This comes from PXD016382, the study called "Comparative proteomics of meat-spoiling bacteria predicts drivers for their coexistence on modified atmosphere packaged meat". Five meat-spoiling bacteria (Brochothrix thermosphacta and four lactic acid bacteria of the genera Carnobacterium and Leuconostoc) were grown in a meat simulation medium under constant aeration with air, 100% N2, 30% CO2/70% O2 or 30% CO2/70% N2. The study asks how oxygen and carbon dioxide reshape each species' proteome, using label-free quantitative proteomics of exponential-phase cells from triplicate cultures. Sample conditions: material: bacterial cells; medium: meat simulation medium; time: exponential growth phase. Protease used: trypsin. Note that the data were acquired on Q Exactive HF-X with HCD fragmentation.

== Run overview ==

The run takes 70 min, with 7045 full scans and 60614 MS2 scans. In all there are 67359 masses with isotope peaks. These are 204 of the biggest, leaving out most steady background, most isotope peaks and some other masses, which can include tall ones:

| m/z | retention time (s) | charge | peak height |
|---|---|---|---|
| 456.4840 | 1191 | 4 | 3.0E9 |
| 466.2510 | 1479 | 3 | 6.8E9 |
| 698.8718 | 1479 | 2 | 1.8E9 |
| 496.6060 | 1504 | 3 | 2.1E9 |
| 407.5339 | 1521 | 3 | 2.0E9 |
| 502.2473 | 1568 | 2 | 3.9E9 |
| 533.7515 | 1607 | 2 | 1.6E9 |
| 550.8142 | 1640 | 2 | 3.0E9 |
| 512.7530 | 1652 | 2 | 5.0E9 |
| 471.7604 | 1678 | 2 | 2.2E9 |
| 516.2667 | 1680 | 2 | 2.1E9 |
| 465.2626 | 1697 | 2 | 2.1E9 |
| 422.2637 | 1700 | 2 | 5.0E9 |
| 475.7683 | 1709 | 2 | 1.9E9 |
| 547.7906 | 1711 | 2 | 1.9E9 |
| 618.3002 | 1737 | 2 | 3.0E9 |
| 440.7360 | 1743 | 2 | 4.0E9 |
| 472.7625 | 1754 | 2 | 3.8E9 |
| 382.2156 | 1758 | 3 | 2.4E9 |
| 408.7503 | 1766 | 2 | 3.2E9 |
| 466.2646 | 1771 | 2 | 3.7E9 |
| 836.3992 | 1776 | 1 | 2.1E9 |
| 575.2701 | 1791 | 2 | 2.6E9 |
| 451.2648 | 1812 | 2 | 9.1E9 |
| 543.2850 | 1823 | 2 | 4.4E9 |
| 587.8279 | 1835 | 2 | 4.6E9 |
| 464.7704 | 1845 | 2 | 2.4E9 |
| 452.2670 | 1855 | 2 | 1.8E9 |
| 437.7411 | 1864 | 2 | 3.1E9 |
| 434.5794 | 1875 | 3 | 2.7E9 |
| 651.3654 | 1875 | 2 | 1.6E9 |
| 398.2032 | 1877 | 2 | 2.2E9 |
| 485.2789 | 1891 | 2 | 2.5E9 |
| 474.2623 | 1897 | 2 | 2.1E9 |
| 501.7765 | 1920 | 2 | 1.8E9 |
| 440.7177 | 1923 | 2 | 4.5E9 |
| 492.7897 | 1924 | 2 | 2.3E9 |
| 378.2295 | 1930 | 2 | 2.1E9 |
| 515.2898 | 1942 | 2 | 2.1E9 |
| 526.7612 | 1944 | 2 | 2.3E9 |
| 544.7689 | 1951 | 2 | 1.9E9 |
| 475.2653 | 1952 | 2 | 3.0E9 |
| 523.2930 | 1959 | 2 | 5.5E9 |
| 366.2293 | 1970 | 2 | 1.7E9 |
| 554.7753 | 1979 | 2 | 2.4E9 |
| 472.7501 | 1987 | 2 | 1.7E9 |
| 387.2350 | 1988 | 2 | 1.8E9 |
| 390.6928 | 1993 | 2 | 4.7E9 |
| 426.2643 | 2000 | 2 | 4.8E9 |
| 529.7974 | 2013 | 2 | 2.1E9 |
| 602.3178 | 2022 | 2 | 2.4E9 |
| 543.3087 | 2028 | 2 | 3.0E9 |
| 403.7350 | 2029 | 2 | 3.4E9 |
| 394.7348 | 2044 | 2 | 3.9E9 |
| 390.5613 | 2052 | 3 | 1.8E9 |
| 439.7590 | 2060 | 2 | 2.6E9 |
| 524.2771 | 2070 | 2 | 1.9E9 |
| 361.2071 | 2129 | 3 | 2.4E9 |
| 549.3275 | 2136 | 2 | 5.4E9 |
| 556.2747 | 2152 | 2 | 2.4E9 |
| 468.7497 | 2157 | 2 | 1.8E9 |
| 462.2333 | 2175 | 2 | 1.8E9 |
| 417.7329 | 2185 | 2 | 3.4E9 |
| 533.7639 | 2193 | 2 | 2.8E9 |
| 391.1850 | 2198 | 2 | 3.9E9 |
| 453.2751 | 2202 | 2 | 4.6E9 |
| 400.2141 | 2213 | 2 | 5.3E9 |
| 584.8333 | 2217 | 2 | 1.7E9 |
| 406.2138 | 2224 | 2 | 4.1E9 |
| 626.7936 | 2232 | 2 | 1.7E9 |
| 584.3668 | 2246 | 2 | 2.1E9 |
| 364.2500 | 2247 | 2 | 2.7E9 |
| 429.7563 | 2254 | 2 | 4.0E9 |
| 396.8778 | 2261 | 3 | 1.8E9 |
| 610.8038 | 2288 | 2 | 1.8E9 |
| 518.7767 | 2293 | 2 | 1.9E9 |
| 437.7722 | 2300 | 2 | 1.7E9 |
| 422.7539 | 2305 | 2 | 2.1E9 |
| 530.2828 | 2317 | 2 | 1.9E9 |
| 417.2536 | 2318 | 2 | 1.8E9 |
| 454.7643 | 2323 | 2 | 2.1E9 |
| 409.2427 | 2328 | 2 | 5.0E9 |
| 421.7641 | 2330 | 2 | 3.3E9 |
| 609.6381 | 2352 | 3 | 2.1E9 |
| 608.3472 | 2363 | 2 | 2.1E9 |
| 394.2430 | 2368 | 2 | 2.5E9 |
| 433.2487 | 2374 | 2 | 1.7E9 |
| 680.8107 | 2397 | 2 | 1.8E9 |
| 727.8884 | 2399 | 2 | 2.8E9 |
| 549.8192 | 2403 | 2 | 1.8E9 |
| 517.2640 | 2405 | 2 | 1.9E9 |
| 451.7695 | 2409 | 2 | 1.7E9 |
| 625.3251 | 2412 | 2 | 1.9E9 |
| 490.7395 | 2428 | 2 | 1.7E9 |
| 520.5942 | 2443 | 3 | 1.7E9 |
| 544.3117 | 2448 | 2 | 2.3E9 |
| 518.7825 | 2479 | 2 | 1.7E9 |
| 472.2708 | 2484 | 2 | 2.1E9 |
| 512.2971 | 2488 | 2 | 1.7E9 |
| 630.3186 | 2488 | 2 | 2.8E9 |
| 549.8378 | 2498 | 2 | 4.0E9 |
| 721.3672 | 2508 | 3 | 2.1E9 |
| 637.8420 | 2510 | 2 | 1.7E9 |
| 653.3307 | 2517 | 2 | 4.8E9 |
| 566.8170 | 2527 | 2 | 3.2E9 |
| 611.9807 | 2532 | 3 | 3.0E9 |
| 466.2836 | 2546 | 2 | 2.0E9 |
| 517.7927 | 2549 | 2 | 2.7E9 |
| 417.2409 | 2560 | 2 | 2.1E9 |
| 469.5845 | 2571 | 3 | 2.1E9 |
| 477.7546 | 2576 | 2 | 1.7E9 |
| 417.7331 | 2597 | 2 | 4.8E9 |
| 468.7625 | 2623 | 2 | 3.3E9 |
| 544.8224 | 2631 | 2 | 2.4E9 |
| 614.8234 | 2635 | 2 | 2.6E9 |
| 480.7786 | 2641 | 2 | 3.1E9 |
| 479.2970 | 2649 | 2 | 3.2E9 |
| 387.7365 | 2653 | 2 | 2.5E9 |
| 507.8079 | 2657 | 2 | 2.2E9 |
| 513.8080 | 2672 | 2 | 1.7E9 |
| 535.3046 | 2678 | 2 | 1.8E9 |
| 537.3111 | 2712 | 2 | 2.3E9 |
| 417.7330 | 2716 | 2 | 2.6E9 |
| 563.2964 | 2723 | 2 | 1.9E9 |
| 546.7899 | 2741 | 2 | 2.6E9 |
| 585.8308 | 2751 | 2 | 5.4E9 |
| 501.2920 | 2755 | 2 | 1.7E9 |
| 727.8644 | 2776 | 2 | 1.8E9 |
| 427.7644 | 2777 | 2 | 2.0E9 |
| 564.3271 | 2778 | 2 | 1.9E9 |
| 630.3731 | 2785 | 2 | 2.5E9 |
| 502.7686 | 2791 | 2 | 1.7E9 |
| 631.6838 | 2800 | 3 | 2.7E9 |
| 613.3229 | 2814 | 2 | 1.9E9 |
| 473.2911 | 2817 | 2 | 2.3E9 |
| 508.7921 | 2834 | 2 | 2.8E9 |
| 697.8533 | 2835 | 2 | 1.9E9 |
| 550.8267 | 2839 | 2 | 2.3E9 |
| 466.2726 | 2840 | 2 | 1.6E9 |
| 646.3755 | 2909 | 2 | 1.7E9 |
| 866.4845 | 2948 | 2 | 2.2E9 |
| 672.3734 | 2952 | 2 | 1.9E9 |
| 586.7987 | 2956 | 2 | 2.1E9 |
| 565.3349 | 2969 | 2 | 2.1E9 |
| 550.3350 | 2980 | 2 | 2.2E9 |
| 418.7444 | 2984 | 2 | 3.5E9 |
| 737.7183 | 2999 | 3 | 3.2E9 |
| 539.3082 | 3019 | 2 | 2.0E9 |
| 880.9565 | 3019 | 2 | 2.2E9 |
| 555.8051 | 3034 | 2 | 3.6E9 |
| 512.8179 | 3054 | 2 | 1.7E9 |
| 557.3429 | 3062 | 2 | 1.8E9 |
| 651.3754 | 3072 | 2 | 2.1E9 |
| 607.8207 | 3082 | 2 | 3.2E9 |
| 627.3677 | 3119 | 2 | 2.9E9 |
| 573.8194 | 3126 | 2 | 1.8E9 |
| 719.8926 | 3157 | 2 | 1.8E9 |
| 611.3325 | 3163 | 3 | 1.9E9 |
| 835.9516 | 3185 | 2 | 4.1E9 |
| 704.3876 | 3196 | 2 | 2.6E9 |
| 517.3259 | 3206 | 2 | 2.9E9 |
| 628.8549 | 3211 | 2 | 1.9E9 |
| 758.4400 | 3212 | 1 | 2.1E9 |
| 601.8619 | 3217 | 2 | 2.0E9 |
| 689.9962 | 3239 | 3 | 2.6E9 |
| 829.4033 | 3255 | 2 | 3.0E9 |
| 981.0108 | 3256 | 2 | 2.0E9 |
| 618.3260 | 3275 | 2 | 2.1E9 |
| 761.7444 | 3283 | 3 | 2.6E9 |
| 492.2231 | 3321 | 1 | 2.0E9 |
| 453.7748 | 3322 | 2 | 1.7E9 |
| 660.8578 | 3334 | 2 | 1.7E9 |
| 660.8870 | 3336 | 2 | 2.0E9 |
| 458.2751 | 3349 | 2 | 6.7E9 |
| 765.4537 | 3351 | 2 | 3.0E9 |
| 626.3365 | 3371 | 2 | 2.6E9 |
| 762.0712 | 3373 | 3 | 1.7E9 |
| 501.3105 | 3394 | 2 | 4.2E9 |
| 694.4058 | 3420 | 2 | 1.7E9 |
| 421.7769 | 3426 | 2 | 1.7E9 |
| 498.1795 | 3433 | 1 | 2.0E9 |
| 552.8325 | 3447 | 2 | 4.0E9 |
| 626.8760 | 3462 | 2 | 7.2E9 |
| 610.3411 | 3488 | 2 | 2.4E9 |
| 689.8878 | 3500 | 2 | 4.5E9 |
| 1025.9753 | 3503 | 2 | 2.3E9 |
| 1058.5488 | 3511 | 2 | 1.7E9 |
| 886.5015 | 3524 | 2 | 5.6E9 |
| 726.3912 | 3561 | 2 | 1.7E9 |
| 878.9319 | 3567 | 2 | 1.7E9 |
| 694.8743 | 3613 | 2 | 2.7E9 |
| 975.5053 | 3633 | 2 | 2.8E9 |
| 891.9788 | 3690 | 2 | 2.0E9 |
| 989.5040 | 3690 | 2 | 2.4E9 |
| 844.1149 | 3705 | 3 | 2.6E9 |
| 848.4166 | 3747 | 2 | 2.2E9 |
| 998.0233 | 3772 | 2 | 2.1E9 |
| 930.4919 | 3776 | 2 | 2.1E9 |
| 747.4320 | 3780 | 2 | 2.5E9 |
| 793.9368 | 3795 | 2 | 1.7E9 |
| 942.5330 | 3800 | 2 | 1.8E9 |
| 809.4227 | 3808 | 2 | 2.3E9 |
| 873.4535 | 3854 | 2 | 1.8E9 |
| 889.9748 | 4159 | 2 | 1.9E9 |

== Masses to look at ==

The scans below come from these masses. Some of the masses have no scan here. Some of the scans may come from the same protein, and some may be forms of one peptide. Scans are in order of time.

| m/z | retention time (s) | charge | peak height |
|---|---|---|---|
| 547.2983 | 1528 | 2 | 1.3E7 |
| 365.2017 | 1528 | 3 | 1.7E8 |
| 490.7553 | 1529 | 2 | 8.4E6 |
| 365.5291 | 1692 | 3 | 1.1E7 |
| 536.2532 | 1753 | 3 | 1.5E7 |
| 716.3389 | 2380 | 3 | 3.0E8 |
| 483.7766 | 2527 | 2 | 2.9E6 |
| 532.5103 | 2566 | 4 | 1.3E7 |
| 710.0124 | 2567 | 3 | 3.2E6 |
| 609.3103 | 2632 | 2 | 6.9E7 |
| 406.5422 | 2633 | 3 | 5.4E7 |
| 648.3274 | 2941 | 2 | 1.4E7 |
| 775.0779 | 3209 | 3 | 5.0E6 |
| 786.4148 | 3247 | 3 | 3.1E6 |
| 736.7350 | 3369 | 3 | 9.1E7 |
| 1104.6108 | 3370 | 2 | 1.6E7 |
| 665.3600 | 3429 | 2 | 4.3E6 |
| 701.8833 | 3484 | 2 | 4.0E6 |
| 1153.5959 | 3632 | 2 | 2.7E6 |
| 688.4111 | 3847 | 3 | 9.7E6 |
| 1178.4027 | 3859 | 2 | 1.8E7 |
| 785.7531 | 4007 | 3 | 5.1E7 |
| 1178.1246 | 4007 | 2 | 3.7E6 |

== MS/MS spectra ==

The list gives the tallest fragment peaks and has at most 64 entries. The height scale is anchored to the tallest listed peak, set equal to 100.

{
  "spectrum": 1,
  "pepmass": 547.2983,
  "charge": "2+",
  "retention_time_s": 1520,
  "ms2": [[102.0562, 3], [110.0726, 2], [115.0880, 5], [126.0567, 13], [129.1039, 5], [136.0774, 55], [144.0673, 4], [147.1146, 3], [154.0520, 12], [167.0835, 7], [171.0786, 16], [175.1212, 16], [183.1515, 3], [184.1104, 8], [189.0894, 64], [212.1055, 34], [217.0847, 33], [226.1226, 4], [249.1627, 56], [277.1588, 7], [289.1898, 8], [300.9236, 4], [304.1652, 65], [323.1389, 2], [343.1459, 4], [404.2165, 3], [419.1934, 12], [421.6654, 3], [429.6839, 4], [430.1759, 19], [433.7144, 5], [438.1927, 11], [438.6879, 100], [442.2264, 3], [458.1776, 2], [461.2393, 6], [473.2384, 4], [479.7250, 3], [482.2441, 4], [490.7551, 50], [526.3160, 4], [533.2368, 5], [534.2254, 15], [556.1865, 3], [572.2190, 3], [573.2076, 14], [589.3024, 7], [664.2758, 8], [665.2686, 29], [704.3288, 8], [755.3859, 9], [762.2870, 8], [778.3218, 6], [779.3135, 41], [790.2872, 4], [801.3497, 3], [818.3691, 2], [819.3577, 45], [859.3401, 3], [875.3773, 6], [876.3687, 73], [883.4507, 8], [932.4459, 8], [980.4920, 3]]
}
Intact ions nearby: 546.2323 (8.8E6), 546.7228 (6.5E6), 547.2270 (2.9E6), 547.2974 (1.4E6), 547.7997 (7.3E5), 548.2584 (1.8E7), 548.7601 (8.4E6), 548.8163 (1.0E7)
What each peak is: y1 +R (175.1212), y4 +THI (526.3160), y6 +ND (755.3859), y7 +Q (883.4507), y7^2 (442.2264), y8 +P (980.4920), y8^2 (490.7551), y7-NH3^2 (433.7144), y8-NH3^2 (482.2441), a2 (183.1515), H immonium (110.0726)
Peptide call: IPQNDTHIR (probable, 90%)
Protein: Putative tRNA (cytidine(34)-2'-O)-methyltransferase (C122C_1813, A0ABM9V2H6)
Likely co-fragmented peptide: SEPNMNDER/2 at m/z 546.23, with b2 (217.0847), y2 (304.1652), y3 (419.1934), y4 (533.2368), y5 (664.2758), y6 (778.3218), y7 (875.3773)

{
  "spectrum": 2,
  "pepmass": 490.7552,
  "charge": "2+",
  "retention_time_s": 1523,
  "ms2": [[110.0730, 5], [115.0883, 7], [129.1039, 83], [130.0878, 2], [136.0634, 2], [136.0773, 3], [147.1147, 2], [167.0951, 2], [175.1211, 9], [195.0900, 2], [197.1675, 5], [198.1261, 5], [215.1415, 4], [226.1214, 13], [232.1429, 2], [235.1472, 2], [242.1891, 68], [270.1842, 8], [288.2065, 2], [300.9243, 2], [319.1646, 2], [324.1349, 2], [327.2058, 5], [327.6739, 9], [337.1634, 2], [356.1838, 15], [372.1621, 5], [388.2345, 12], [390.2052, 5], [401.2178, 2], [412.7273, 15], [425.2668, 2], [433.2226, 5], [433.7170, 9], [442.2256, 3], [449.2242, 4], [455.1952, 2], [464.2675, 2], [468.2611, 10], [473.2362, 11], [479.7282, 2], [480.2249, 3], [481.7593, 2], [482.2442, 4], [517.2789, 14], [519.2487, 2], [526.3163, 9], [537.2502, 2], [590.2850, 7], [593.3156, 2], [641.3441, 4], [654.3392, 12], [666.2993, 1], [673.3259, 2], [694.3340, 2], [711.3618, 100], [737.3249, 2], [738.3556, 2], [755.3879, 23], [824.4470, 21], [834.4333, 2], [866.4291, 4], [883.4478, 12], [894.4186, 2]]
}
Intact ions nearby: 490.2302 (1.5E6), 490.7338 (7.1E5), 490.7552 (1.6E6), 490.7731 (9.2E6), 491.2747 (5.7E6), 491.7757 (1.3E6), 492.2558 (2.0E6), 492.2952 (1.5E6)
Compared with scan 1, the neutral mass is about 113.09 Da lighter. The two peak together, so the shorter may have broken off the longer in the ion source. Recurring here: scan 1's y1, y4, y6, y7 and y7^2.
What each peak is: y1 +R (175.1211), y2 +I (288.2065), y3 +H (425.2668), y4 +T (526.3163), y5 +D (641.3441), y6 +N (755.3879), y7 +Q (883.4478), y7^2 (442.2256), b2 +PQ (226.1214), b4 +ND (455.1952), y6-NH3 (738.3556), y7-NH3 (866.4291), y7-H2O^2 (433.2226), y7-NH3^2 (433.7170), a2 (198.1261), prec-NH3^2 (482.2442), H immonium (110.0730)
Peptide call: PQNDTHIR (secure, 99%)
Protein: Putative tRNA (cytidine(34)-2'-O)-methyltransferase (C122C_1813, A0ABM9V2H6)

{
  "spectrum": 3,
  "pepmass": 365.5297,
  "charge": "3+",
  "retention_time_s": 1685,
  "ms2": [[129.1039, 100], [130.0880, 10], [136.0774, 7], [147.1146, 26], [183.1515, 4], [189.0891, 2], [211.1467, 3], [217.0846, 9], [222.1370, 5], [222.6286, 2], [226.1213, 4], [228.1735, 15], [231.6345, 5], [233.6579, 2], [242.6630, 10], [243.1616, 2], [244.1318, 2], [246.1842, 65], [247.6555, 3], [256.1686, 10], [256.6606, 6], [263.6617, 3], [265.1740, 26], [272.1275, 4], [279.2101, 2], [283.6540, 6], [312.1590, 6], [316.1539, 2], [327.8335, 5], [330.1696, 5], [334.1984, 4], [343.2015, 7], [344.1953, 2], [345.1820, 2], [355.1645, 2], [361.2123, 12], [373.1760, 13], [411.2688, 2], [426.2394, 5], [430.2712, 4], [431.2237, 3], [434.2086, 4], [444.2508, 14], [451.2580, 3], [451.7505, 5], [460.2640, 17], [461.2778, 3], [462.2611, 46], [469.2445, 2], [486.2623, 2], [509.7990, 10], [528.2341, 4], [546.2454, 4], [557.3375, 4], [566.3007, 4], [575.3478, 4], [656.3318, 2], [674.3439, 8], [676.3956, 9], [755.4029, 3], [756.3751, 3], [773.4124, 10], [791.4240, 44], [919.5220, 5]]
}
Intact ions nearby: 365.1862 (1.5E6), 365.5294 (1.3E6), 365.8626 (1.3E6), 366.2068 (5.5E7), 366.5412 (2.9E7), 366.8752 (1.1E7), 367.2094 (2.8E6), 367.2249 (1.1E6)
What each peak is: y1 +K (147.1146), y2 +V (246.1842), y3 +D (361.2123), y4 +T (462.2611), y4^2 (231.6345), y1-H2O (129.1039), y1-NH3 (130.0880), y2-H2O (228.1735), y3-H2O (343.2015), y4-H2O (444.2508), y4-H2O^2 (222.6286), b3-CH4SO (312.1590), int(TDV) (316.1539), int(GTDV) (373.1760)
Peptide call: M[Oxidation]DLKAGTDVK as its M+1 isotope (outside chance, 25%)

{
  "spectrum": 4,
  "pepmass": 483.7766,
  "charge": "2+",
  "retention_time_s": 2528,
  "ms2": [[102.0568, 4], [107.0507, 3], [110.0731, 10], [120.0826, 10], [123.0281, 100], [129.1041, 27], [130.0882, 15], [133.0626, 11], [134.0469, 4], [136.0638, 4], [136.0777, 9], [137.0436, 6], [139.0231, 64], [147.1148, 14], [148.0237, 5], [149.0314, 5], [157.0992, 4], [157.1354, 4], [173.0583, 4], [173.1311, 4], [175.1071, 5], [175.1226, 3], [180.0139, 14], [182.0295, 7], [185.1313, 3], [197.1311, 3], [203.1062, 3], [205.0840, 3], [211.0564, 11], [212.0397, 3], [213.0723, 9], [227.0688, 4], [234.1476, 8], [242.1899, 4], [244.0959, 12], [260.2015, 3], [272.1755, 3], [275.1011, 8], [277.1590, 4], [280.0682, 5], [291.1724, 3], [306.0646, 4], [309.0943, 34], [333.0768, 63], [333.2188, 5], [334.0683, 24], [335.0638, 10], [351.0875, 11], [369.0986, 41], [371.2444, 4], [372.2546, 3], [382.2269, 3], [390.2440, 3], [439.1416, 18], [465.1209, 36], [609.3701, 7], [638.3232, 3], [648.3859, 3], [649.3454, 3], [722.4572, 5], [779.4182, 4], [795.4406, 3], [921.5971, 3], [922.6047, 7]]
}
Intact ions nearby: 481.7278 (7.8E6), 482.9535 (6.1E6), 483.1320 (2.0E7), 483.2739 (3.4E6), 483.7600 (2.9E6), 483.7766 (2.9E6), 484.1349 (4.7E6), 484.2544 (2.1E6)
What each peak is: y1 +K (147.1148), y2 +S (234.1476), y3 +V (333.2188), y5 +YL (609.3701), y6 +L (722.4572), b2 +DQ (244.0959), y1-H2O (129.1041), y1-NH3 (130.0882), b2-NH3 (227.0688), Y immonium (136.0777)
Peptide call: DQLYLVSK as its M+1 isotope (favoured, 75%)
Protein: Putative tRNA (cytidine(34)-2'-O)-methyltransferase (C122C_1813, A0ABM9V2H6), if the peptide is right

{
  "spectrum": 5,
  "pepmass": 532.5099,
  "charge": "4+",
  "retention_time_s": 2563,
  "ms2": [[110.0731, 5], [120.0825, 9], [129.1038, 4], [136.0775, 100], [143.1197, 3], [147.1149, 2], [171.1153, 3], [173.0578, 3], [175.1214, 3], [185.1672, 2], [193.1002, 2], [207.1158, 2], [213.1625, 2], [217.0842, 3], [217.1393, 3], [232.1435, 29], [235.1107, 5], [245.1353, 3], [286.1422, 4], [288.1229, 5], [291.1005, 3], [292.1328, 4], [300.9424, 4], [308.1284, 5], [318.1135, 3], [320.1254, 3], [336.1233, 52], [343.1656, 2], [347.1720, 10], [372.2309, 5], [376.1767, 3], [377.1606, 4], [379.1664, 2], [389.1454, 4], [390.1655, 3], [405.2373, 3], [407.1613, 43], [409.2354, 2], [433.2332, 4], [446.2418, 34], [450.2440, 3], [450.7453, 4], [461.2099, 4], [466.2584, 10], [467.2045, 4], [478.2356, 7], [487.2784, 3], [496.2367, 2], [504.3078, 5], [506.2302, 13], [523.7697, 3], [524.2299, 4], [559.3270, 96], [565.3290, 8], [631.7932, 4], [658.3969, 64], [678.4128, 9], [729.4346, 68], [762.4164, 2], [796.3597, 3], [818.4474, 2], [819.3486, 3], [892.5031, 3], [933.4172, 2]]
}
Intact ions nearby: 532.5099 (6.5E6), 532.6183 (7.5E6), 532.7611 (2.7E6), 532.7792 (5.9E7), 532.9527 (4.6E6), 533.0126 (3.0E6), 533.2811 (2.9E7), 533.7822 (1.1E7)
What each peak is: y1 +K (147.1149), y6 (796.3597), y7 +H (933.4172), y10^2 +DTI (631.7932), y1-H2O (129.1038), y6-NH3^2 (390.1655), b3-H2O (376.1767), b3-NH3 (377.1606), b4-NH3 (524.2299), int(NLD) (343.1656), int(NYE) (407.1613), int(HFPN) (496.2367), H immonium (110.0731), F immonium (120.0825), Y immonium (136.0775)
Peptide call: QQHFPNLDTIHNYEQDK (probable, 90%)
Protein: Putative tRNA (cytidine(34)-2'-O)-methyltransferase (C122C_1813, A0ABM9V2H6)

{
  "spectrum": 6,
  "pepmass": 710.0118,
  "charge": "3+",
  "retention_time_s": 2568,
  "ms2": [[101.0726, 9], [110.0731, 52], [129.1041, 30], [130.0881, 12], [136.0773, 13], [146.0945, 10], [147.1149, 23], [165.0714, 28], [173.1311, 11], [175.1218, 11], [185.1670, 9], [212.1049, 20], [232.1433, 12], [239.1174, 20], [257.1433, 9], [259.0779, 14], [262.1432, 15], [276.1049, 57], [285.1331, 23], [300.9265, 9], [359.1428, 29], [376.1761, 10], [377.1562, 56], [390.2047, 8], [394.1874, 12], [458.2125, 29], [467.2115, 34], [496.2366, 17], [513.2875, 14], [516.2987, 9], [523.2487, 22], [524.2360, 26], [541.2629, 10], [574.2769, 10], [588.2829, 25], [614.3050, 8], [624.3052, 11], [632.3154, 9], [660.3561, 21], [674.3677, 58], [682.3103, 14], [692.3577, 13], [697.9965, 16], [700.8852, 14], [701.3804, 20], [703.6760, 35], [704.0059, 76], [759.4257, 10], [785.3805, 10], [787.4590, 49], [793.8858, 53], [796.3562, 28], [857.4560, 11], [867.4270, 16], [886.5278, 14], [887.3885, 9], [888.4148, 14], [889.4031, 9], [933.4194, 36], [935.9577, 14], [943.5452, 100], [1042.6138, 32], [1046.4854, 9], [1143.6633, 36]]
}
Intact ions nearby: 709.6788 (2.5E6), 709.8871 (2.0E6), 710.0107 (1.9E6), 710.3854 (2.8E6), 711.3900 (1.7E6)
What each peak is: y1 +K (147.1149), y2 +D (262.1432), y3 +Q (390.2047), y5 +YE (682.3103), y6 +N (796.3562), y7 +H (933.4194), y7^2 (467.2115), y9^2 +TI (574.2769), y13^2 (793.8858), y14^2 +F (867.4270), y15^2 +H (935.9577), y15^3 (624.3052), b3 +QQH (394.1874), b9^2 (541.2629), y1-H2O (129.1041), y1-NH3 (130.0881), y7-H2O^2 (458.2125), y13-NH3^2 (785.3805), b2-H2O (239.1174), b3-H2O (376.1761), b3-NH3 (377.1562), b4-H2O (523.2487), b4-NH3 (524.2360), a1 (101.0726), prec-H2O^3 (703.6760), prec-NH3^3 (704.0059), int(PN) (212.1049), int(HFPN) (496.2366), H immonium (110.0731), Y immonium (136.0773)
Peptide call: QQHFPNLDTIHNYEQDK as its M+1 isotope (secure, 99%)
Protein: Putative tRNA (cytidine(34)-2'-O)-methyltransferase (C122C_1813, A0ABM9V2H6)

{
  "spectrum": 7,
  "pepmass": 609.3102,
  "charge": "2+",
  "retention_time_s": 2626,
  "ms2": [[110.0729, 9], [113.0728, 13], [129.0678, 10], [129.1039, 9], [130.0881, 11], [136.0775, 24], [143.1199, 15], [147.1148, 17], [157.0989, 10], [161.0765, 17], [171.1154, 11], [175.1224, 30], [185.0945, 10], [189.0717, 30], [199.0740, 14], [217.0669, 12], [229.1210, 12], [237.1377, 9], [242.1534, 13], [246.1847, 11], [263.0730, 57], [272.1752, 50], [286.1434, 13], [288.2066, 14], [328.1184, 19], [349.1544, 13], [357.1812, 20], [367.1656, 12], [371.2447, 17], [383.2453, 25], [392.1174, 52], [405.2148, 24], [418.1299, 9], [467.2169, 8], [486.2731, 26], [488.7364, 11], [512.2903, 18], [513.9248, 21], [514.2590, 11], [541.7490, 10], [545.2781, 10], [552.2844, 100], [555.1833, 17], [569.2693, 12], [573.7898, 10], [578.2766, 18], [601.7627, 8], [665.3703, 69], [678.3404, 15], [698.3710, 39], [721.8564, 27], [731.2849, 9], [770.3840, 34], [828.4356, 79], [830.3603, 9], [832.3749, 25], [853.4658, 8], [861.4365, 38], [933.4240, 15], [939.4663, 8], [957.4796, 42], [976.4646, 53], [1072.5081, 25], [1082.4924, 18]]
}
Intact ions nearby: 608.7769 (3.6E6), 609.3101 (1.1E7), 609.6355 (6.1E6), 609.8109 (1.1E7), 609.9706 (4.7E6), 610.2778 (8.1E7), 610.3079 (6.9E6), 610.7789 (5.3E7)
What each peak is: y1 +K (147.1148), y2 +V (246.1847), y3 +H (383.2453), y4 +E (512.2903), y5 +W (698.3710), y6 +Y (861.4365), y7 +D (976.4646), y7^2 (488.7364), y8^2 +L (545.2781), y9^2 +G (573.7898), b2 +AG (129.0678), b3 +L (242.1534), b4 +D (357.1812), y1-H2O (129.1039), y1-NH3 (130.0881), int(GLD) (286.1434), H immonium (110.0729), Y immonium (136.0775)
Peptide call: AGLDYWEHVK (secure, 99%)
Protein: Putative tRNA (cytidine(34)-2'-O)-methyltransferase (C122C_1813, A0ABM9V2H6)
Likely co-fragmented peptide: M[Oxidation]DEYIFTER/2 at m/z 610.28, with y1 (175.1224), b2 (263.0730), b3 (392.1174), y3 (405.2148), y4 (552.2844), b4 (555.1833), y5 (665.3703), y6 (828.4356), y7 (957.4796), y8 (1072.5081)

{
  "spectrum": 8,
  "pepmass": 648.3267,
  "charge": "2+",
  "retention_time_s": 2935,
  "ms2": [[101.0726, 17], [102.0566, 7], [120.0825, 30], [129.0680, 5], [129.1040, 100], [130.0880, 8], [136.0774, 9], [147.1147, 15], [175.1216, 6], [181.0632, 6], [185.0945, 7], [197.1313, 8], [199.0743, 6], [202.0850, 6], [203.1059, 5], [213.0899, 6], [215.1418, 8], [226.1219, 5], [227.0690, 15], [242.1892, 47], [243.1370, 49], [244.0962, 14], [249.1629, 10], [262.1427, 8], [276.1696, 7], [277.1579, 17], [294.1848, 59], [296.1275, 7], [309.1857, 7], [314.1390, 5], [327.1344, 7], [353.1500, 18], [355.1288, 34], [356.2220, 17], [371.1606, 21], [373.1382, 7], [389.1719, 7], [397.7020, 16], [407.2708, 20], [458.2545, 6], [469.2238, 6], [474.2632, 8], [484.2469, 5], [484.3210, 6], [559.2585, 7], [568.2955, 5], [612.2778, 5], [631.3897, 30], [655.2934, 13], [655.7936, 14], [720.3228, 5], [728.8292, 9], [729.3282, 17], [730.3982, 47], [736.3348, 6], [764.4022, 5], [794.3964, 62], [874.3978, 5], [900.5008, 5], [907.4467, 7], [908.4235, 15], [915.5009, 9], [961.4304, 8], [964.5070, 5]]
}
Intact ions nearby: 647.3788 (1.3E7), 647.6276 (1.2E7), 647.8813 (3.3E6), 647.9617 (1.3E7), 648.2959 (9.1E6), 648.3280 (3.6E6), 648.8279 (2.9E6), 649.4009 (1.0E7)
What each peak is: y1 +R (175.1216), y3 +FM[Oxidation] (469.2238), y4 +V (568.2955), y6 +PE (794.3964), y6^2 (397.7020), y8 +GL (964.5070), b4 (389.1719), y6-CH4SO (730.3982), y8-CH4SO (900.5008), b2-H2O (213.0899), b3-H2O (314.1390), b4-H2O (371.1606), b5-H2O (484.2469), a1 (102.0566), a2 (203.1059), F immonium (120.0825)
Peptide call: ETTGLPEVFM[Oxidation]R (secure, 99%)
Protein: Putative tRNA (cytidine(34)-2'-O)-methyltransferase (C122C_1813, A0ABM9V2H6)

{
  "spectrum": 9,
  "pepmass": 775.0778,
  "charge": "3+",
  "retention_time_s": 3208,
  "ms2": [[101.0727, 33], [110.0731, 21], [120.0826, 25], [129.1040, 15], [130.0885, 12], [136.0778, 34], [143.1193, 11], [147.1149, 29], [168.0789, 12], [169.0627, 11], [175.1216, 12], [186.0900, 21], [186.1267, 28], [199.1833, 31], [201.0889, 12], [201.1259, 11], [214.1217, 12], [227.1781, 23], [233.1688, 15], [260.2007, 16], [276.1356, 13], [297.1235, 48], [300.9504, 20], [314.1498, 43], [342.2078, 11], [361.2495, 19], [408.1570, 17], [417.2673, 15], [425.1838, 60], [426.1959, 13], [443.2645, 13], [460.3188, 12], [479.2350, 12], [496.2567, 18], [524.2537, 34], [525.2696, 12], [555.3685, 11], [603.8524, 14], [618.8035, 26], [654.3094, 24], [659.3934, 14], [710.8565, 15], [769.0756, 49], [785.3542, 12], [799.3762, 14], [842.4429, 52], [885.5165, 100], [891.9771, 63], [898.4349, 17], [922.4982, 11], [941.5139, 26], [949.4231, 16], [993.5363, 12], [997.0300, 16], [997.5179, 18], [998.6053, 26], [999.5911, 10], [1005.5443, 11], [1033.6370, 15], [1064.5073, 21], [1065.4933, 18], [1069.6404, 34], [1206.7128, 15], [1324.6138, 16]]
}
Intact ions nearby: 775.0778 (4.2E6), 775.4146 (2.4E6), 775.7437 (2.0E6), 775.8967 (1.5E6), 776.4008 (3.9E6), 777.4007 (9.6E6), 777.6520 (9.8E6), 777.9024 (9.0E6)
What each peak is: y1 +K (147.1149), y2 +L (260.2007), y3 +T (361.2495), y4 +V (460.3188), y8 (885.5165), y8^2 (443.2645), y9 +L (998.6053), y10 +A (1069.6404), y11^2 +H (603.8524), y15^2 (842.4429), y16^2 +V (891.9771), y17^2 +V (941.5139), y18^2 +Q (1005.5443), b2 +QG (186.0900), b3 +Q (314.1498), y1-H2O (129.1040), y1-NH3 (130.0885), y18-NH3^2 (997.0300), b2-H2O (168.0789), b2-NH3 (169.0627), b3-NH3 (297.1235), b4-NH3 (425.1838), b5-NH3 (524.2537), b12-H2O^2 (654.3094), b13-H2O^2 (710.8565), a1 (101.0727), prec-H2O^3 (769.0756), int(AE) (201.0889), int(VT) (201.1259), H immonium (110.0731)
Peptide call: QGQQVVSMMQHALPQAEVTLK (secure, 99%)
Protein: Release factor glutamine methyltransferase (prmC, A0ABP2B7T2)

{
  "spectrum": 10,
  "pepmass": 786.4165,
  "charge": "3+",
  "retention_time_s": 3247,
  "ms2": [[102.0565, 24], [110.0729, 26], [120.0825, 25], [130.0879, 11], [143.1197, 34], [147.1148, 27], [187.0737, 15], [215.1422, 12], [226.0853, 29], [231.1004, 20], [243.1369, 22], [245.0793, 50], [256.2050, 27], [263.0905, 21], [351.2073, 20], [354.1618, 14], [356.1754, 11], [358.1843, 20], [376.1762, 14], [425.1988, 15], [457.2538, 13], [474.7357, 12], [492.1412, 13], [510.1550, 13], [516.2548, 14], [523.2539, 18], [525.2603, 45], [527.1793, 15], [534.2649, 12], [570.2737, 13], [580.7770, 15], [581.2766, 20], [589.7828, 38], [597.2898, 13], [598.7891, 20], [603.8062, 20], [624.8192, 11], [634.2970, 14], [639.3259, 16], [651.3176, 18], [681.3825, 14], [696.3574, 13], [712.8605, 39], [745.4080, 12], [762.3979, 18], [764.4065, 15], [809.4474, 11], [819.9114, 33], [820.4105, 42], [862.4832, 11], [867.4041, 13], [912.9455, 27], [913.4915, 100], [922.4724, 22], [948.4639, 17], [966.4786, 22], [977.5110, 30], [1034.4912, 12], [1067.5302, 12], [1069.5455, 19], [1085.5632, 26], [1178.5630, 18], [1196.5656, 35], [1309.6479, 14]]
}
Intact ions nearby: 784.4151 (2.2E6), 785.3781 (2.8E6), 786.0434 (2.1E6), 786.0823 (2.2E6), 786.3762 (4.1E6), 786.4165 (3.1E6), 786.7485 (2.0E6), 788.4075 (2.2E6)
What each peak is: y7 (745.4080), y9 +PA (913.4915), y9^2 (457.2538), b5 (597.2898), b6 +V (696.3574), b7 +L (809.4474), b9 +FE (1085.5632), int(PLM[Oxidation]) (358.1843), E immonium (102.0565), H immonium (110.0729), F immonium (120.0825)
Peptide call: MTNHIVLFEPLM[Oxidation]PANTGNIAR as its M+2 isotope (favoured, 80%)
Protein: Putative tRNA (cytidine(34)-2'-O)-methyltransferase (C122C_1813, A0ABM9V2H6), if the peptide is right

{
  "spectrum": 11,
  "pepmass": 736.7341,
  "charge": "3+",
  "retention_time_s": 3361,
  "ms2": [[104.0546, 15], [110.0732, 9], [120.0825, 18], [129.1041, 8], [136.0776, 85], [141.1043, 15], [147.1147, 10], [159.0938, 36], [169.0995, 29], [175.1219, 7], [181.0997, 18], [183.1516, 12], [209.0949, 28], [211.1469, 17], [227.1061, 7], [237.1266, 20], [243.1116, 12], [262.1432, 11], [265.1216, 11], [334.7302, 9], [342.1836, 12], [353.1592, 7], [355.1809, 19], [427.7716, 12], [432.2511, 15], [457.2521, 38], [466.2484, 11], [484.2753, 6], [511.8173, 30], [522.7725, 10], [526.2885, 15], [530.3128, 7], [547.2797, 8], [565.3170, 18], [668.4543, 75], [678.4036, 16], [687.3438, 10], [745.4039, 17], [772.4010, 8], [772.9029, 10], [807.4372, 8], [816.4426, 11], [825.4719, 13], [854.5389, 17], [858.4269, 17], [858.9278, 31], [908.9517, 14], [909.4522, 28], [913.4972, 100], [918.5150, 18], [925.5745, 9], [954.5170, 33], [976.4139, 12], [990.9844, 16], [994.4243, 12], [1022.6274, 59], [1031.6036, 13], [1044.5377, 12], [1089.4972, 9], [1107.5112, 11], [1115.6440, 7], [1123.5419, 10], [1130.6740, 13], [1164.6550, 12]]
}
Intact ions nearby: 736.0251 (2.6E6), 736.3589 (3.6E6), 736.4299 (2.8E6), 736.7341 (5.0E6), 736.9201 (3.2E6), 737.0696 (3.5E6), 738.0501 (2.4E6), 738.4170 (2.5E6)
What each peak is: y1 +R (175.1219), y5 (530.3128), y7 +NT (745.4039), y8 +A (816.4426), y9 +P (913.4972), y9^2 (457.2521), y10 +M (1044.5377), y10^2 (522.7725), b3 +TNH (353.1592), b4 +I (466.2484), b5 +V (565.3170), b6 +L (678.4036), b7 +F (825.4719), b8 +E (954.5170), b9^2 +P (526.2885), b10 +L (1164.6550), M immonium (104.0546), H immonium (110.0732), F immonium (120.0825)
Peptide call: TNHIVLFEPLMPANTGNIAR (secure, 99%)
Protein: Putative tRNA (cytidine(34)-2'-O)-methyltransferase (C122C_1813, A0ABM9V2H6)
Likely co-fragmented peptide: ANGVVIGGASIWLSK/2 at m/z 736.43, with y1 (147.1147), b3 (243.1116), b4 (342.1836), y9 (918.5150), y10 (1031.6036), y11 (1130.6740)

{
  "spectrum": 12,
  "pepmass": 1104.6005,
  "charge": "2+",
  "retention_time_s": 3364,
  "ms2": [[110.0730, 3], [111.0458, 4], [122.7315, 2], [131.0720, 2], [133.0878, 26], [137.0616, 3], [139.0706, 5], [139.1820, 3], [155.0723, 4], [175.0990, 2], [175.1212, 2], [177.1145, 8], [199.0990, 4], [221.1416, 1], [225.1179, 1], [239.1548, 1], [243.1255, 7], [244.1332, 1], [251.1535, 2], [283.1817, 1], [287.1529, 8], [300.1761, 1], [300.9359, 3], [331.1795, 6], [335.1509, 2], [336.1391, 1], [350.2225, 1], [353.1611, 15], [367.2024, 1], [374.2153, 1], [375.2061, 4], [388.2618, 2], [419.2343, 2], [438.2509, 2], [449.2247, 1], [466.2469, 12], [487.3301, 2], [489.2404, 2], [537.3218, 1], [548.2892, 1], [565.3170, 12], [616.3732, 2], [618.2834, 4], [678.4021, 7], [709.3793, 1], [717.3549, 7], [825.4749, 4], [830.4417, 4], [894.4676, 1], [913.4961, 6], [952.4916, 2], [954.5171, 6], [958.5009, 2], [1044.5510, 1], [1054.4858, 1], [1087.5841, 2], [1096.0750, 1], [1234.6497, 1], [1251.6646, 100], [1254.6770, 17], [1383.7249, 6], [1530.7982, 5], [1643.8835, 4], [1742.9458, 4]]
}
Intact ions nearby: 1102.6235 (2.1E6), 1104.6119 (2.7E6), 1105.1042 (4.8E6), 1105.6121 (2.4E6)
The same neutral mass as scan 11, at another charge and at about the same time. The peaks in common include that scan's b3, b4, b5, b6, b7, b8, y1 and y9.
What each peak is: y1 +R (175.1212), y9 (913.4961), y12 +PLM (1254.6770), y13 +E (1383.7249), y14 +F (1530.7982), y15 +L (1643.8835), y16 +V (1742.9458), b3 +TNH (353.1611), b4 +I (466.2469), b5 +V (565.3170), b6 +L (678.4021), b7 +F (825.4749), b8 +E (954.5171), b3-H2O (335.1509), b4-NH3 (449.2247), b5-NH3 (548.2892), a4 (438.2509), a5 (537.3218), prec-NH3^2 (1096.0750), int(HIV) (350.2225), H immonium (110.0730)
Peptide call: TNHIVLFEPLMPANTGNIAR (probable, 90%)
Protein: Putative tRNA (cytidine(34)-2'-O)-methyltransferase (C122C_1813, A0ABM9V2H6)

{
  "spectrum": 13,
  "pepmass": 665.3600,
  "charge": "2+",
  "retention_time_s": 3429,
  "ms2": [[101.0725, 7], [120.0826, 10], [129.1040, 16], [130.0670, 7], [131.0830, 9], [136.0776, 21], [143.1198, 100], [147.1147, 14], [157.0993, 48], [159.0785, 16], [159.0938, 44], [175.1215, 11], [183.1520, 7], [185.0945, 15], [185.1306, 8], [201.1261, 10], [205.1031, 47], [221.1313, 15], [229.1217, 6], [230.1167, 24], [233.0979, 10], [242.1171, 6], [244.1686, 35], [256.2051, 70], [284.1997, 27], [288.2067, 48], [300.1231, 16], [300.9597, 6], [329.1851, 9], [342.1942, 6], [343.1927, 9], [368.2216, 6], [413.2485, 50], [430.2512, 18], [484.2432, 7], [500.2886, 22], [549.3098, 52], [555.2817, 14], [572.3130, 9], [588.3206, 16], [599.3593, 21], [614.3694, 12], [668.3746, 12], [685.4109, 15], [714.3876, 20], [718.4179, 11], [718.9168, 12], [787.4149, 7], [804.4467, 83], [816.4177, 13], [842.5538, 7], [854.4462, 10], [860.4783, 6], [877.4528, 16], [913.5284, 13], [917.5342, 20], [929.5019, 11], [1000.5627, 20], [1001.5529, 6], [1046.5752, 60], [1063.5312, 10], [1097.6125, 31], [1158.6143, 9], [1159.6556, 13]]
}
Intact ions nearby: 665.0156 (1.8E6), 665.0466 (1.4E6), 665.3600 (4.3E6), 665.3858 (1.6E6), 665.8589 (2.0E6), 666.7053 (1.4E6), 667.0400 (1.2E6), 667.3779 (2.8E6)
What each peak is: y1 +K (147.1147), y2 +P (244.1686), y3 +W (430.2512), y5 +AI (614.3694), y6 +A (685.4109), y8 +DL (913.5284), y9 +S (1000.5627), y10 +P (1097.6125), y10^2 (549.3098), b2 +TM (233.0979), y1-H2O (129.1040), a2 (205.1031), int(PSD) (300.1231), int(PSDLA) (484.2432), int(PSDLAA) (555.2817), W immonium (159.0938)
Peptide call: TMPSDLAAIWPK (probable, 90%)
Protein: Release factor glutamine methyltransferase (prmC, A0ABP2B7T2)

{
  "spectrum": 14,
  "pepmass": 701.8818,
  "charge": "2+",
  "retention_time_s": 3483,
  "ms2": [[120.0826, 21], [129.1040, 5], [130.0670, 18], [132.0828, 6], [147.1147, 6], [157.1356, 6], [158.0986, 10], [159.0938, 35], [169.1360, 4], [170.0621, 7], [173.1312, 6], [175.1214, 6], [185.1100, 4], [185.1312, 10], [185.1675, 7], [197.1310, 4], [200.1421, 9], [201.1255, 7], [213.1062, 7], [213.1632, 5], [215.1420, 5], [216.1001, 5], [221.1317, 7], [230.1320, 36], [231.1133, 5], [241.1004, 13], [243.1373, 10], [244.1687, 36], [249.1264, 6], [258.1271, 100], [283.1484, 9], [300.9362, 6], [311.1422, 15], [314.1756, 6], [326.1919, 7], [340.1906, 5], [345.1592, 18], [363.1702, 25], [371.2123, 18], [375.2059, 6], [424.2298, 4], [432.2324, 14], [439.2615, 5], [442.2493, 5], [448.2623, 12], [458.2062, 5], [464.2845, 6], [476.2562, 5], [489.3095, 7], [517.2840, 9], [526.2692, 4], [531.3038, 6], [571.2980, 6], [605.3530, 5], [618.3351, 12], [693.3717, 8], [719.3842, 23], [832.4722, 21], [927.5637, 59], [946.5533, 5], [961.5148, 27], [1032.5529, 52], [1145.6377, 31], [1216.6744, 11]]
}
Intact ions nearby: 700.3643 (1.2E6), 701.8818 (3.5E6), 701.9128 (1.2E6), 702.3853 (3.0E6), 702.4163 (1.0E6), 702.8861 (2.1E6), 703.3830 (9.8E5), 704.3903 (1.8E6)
What each peak is: y1 +K (147.1147), y2 +P (244.1687), y4 +GM (432.2324), y5 +V (531.3038), y6 +S (618.3351), y7 +T (719.3842), y8 +L (832.4722), y9 +E (961.5148), y10 +A (1032.5529), y11 +I (1145.6377), y12 +A (1216.6744), b2 +WA (258.1271), b3 +I (371.2123), b4 +A (442.2493), b5 +E (571.2980), y1-H2O (129.1040), a2 (230.1320), prec-NH3^2 (693.3717), int(AI-CO) (157.1356), int(AI) (185.1312), int(LT-H2O) (197.1310), int(LT) (215.1420), int(EL) (243.1373), int(IAE) (314.1756), W immonium (159.0938)
Peptide call: WAIAELTSVGMPK (secure, 99%)
Protein: Release factor glutamine methyltransferase (prmC, A0ABP2B7T2)
Likely co-fragmented peptide: FTNIPELVTQLK/2 at m/z 701.91, with b2 (249.1264), b3 (363.1702), b4 (476.2562), y4 (489.3095), y8 (927.5637)

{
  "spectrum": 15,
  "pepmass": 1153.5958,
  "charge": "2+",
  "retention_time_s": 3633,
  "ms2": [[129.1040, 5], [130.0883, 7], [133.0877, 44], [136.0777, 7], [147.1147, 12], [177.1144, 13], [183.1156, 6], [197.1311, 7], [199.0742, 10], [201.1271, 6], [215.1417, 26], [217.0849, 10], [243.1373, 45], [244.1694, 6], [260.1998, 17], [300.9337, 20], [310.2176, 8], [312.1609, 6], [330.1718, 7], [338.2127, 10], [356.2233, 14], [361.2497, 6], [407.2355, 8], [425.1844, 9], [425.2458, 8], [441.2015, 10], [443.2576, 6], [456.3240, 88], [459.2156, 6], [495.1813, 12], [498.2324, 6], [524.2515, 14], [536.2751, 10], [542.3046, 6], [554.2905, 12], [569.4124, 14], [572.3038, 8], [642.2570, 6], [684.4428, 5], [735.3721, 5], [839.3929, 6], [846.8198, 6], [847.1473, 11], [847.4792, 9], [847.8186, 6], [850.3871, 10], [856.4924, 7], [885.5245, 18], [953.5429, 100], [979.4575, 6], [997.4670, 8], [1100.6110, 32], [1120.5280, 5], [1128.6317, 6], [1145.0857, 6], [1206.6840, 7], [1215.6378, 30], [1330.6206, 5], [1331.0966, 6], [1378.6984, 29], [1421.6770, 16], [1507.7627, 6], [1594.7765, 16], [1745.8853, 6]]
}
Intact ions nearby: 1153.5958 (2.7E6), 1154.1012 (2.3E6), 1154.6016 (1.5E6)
Compared with scan 9, the neutral mass is about 17.03 Da lighter. The peaks in common include scan 9's y1, y2, y3 and y8.
What each peak is: y1 +K (147.1147), y2 +L (260.1998), y3 +T (361.2497), y8 (885.5245), y11 +HAL (1206.6840), b4 (425.1844), b5 +V (524.2515), b13 (1421.6770), y1-H2O (129.1040), y1-NH3 (130.0883), prec-NH3^2 (1145.0857)
Peptide call: [Gln->pyro-Glu]-QGQQVVSMMQHALPQAEVTLK (probable, 90%)
Protein: Release factor glutamine methyltransferase (prmC, A0ABP2B7T2)

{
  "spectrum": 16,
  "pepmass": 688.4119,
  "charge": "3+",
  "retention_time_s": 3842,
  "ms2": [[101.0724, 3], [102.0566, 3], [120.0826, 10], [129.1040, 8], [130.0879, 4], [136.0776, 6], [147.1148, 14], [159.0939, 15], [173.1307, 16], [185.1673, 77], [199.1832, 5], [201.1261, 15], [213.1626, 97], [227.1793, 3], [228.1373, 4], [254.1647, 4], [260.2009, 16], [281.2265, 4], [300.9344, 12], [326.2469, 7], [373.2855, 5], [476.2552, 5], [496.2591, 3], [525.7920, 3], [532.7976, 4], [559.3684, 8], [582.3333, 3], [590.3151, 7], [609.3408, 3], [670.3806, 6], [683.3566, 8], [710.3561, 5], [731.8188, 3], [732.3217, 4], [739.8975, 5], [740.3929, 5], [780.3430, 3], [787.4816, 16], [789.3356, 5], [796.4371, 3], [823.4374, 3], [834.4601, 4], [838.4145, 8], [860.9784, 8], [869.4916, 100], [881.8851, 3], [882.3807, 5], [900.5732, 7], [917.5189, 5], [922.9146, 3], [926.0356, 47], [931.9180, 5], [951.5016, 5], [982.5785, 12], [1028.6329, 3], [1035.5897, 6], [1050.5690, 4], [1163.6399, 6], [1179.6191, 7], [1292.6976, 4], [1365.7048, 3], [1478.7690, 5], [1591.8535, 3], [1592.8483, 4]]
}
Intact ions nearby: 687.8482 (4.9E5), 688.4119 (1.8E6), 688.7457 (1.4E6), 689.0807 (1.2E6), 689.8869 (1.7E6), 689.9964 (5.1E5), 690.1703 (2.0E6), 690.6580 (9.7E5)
What each peak is: y1 +K (147.1148), y2 +L (260.2009), y3 +I (373.2855), y4 +W (559.3684), y6 +VE (787.4816), y7 +L (900.5732), y8 +Q (1028.6329), y14^2 (869.4916), y15^2 +I (926.0356), y16^2 +L (982.5785), b2 +VL (213.1626), b3 +I (326.2469), b9 (1035.5897), b10^2 +Q (582.3333), y1-H2O (129.1040), y1-NH3 (130.0879), y14-NH3^2 (860.9784), y15-NH3^2 (917.5189), a2 (185.1673), int(LI-CO) (199.1832), int(LI) (227.1793), int(PR) (254.1647), int(PRPETE) (710.3561), Q immonium (101.0724), E immonium (102.0566), W immonium (159.0939)
Peptide call: VLIPRPETEQLVEWILK (secure, 99%)
Protein: Release factor glutamine methyltransferase (prmC, A0ABP2B7T2)

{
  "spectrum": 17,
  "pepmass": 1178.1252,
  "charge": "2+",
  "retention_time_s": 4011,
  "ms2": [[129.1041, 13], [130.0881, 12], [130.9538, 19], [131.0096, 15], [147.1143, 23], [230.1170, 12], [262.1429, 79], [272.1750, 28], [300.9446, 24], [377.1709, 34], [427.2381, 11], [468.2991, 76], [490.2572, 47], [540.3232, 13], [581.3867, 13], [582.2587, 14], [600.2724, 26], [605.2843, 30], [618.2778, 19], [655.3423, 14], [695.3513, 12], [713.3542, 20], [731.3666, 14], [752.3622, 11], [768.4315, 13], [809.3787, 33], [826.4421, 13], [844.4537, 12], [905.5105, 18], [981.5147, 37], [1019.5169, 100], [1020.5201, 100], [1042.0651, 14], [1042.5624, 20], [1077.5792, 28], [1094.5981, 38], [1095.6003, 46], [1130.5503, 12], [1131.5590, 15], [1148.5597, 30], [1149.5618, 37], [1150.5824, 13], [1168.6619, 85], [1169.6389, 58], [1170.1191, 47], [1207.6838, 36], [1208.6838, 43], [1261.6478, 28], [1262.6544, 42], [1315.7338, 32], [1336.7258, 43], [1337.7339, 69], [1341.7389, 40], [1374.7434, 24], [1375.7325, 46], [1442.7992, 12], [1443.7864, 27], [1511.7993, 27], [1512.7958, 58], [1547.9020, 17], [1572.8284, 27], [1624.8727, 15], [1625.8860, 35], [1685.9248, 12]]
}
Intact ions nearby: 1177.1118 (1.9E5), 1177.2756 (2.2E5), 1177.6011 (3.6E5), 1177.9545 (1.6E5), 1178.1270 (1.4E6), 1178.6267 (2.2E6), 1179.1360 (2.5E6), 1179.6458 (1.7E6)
What each peak is: y1 +K (147.1143), y2 +D (262.1429), y3 +D (377.1709), y4 +L (490.2572), y5 +D (605.2843), y6 +F (752.3622), y7 +G (809.3787), y9 +PL (1019.5169), y10 +E (1148.5597), y11 +I (1261.6478), y12 +L (1374.7434), y13 +H (1511.7993), y14 +L (1624.8727), b7 (618.2778), b8 +I (731.3666), b9 +L (844.4537), b10 +H (981.5147), b11 +L (1094.5981), b12 +I (1207.6838), b13 +E (1336.7258), y1-H2O (129.1041), y1-NH3 (130.0881), y10-H2O (1130.5503), b7-H2O (600.2724), b8-H2O (713.3542), b9-H2O (826.4421), int(TAG) (230.1170), y9 M+1 (1020.5201), b11 M+1 (1095.6003), y10-H2O M+1 (1131.5590), y10 M+1 (1149.5618), b12 M+1 (1208.6838), y11 M+1 (1262.6544), b13 M+1 (1337.7339)
Peptide call: TTAGTDAILHLIEPLGFDLDDK (secure, 99%)
Protein: Putative tRNA (cytidine(34)-2'-O)-methyltransferase (C122C_1813, A0ABM9V2H6) (or a close relative)

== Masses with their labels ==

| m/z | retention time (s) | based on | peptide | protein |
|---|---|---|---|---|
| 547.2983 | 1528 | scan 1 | IPQNDTHIR | Putative tRNA (cytidine(34)-2'-O)-methyltransferase (A0ABM9V2H6) |
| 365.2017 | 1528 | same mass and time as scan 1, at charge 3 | IPQNDTHIR | Putative tRNA (cytidine(34)-2'-O)-methyltransferase (A0ABM9V2H6) |
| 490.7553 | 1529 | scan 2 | PQNDTHIR | Putative tRNA (cytidine(34)-2'-O)-methyltransferase (A0ABM9V2H6) |
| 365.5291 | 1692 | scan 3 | M[Oxidation]DLKAGTDVK as its M+1 isotope (only a guess) | - |
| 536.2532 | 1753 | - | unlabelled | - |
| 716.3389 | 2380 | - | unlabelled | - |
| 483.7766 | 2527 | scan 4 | DQLYLVSK as its M+1 isotope (uncertain) | Putative tRNA (cytidine(34)-2'-O)-methyltransferase (A0ABM9V2H6), if the peptide is right |
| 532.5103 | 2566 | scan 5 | QQHFPNLDTIHNYEQDK | Putative tRNA (cytidine(34)-2'-O)-methyltransferase (A0ABM9V2H6) |
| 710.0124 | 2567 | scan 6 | QQHFPNLDTIHNYEQDK as its M+1 isotope | Putative tRNA (cytidine(34)-2'-O)-methyltransferase (A0ABM9V2H6) |
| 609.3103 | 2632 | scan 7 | AGLDYWEHVK | Putative tRNA (cytidine(34)-2'-O)-methyltransferase (A0ABM9V2H6) |
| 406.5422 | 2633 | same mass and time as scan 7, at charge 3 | AGLDYWEHVK | Putative tRNA (cytidine(34)-2'-O)-methyltransferase (A0ABM9V2H6) |
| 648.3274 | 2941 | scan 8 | ETTGLPEVFM[Oxidation]R | Putative tRNA (cytidine(34)-2'-O)-methyltransferase (A0ABM9V2H6) |
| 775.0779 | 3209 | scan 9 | QGQQVVSMMQHALPQAEVTLK | prmC |
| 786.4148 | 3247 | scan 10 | MTNHIVLFEPLM[Oxidation]PANTGNIAR as its M+2 isotope (uncertain) | Putative tRNA (cytidine(34)-2'-O)-methyltransferase (A0ABM9V2H6), if the peptide is right |
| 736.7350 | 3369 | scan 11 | TNHIVLFEPLMPANTGNIAR | Putative tRNA (cytidine(34)-2'-O)-methyltransferase (A0ABM9V2H6) |
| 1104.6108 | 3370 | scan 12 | TNHIVLFEPLMPANTGNIAR | Putative tRNA (cytidine(34)-2'-O)-methyltransferase (A0ABM9V2H6) |
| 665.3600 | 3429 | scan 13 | TMPSDLAAIWPK | prmC |
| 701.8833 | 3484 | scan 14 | WAIAELTSVGMPK | prmC |
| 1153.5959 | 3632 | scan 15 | [Gln->pyro-Glu]-QGQQVVSMMQHALPQAEVTLK | prmC |
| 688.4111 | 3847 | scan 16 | VLIPRPETEQLVEWILK | prmC |
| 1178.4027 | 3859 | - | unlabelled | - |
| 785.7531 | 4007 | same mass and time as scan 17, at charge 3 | TTAGTDAILHLIEPLGFDLDDK | Putative tRNA (cytidine(34)-2'-O)-methyltransferase (A0ABM9V2H6) (or a close relative) |
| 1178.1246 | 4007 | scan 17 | TTAGTDAILHLIEPLGFDLDDK | Putative tRNA (cytidine(34)-2'-O)-methyltransferase (A0ABM9V2H6) (or a close relative) |

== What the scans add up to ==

- Scans 1, 2, 5, 6, 7, 8, 11, 12 and 17: 7 peptides of Putative tRNA (cytidine(34)-2'-O)-methyltransferase (C122C_1813, A0ABM9V2H6). These scans cover residues 2-43, 48-57, 107-117, 126-134 and 152-168 of its 170 residues. 1 of the peptides could also come from a close relative. Scans 4 and 10 may belong here too.
- Scans 9, 13, 14, 15 and 16: 4 peptides of Release factor glutamine methyltransferase (prmC, A0ABP2B7T2). These scans cover residues 59-71, 100-111, 142-158 and 300-320 of its 335 residues.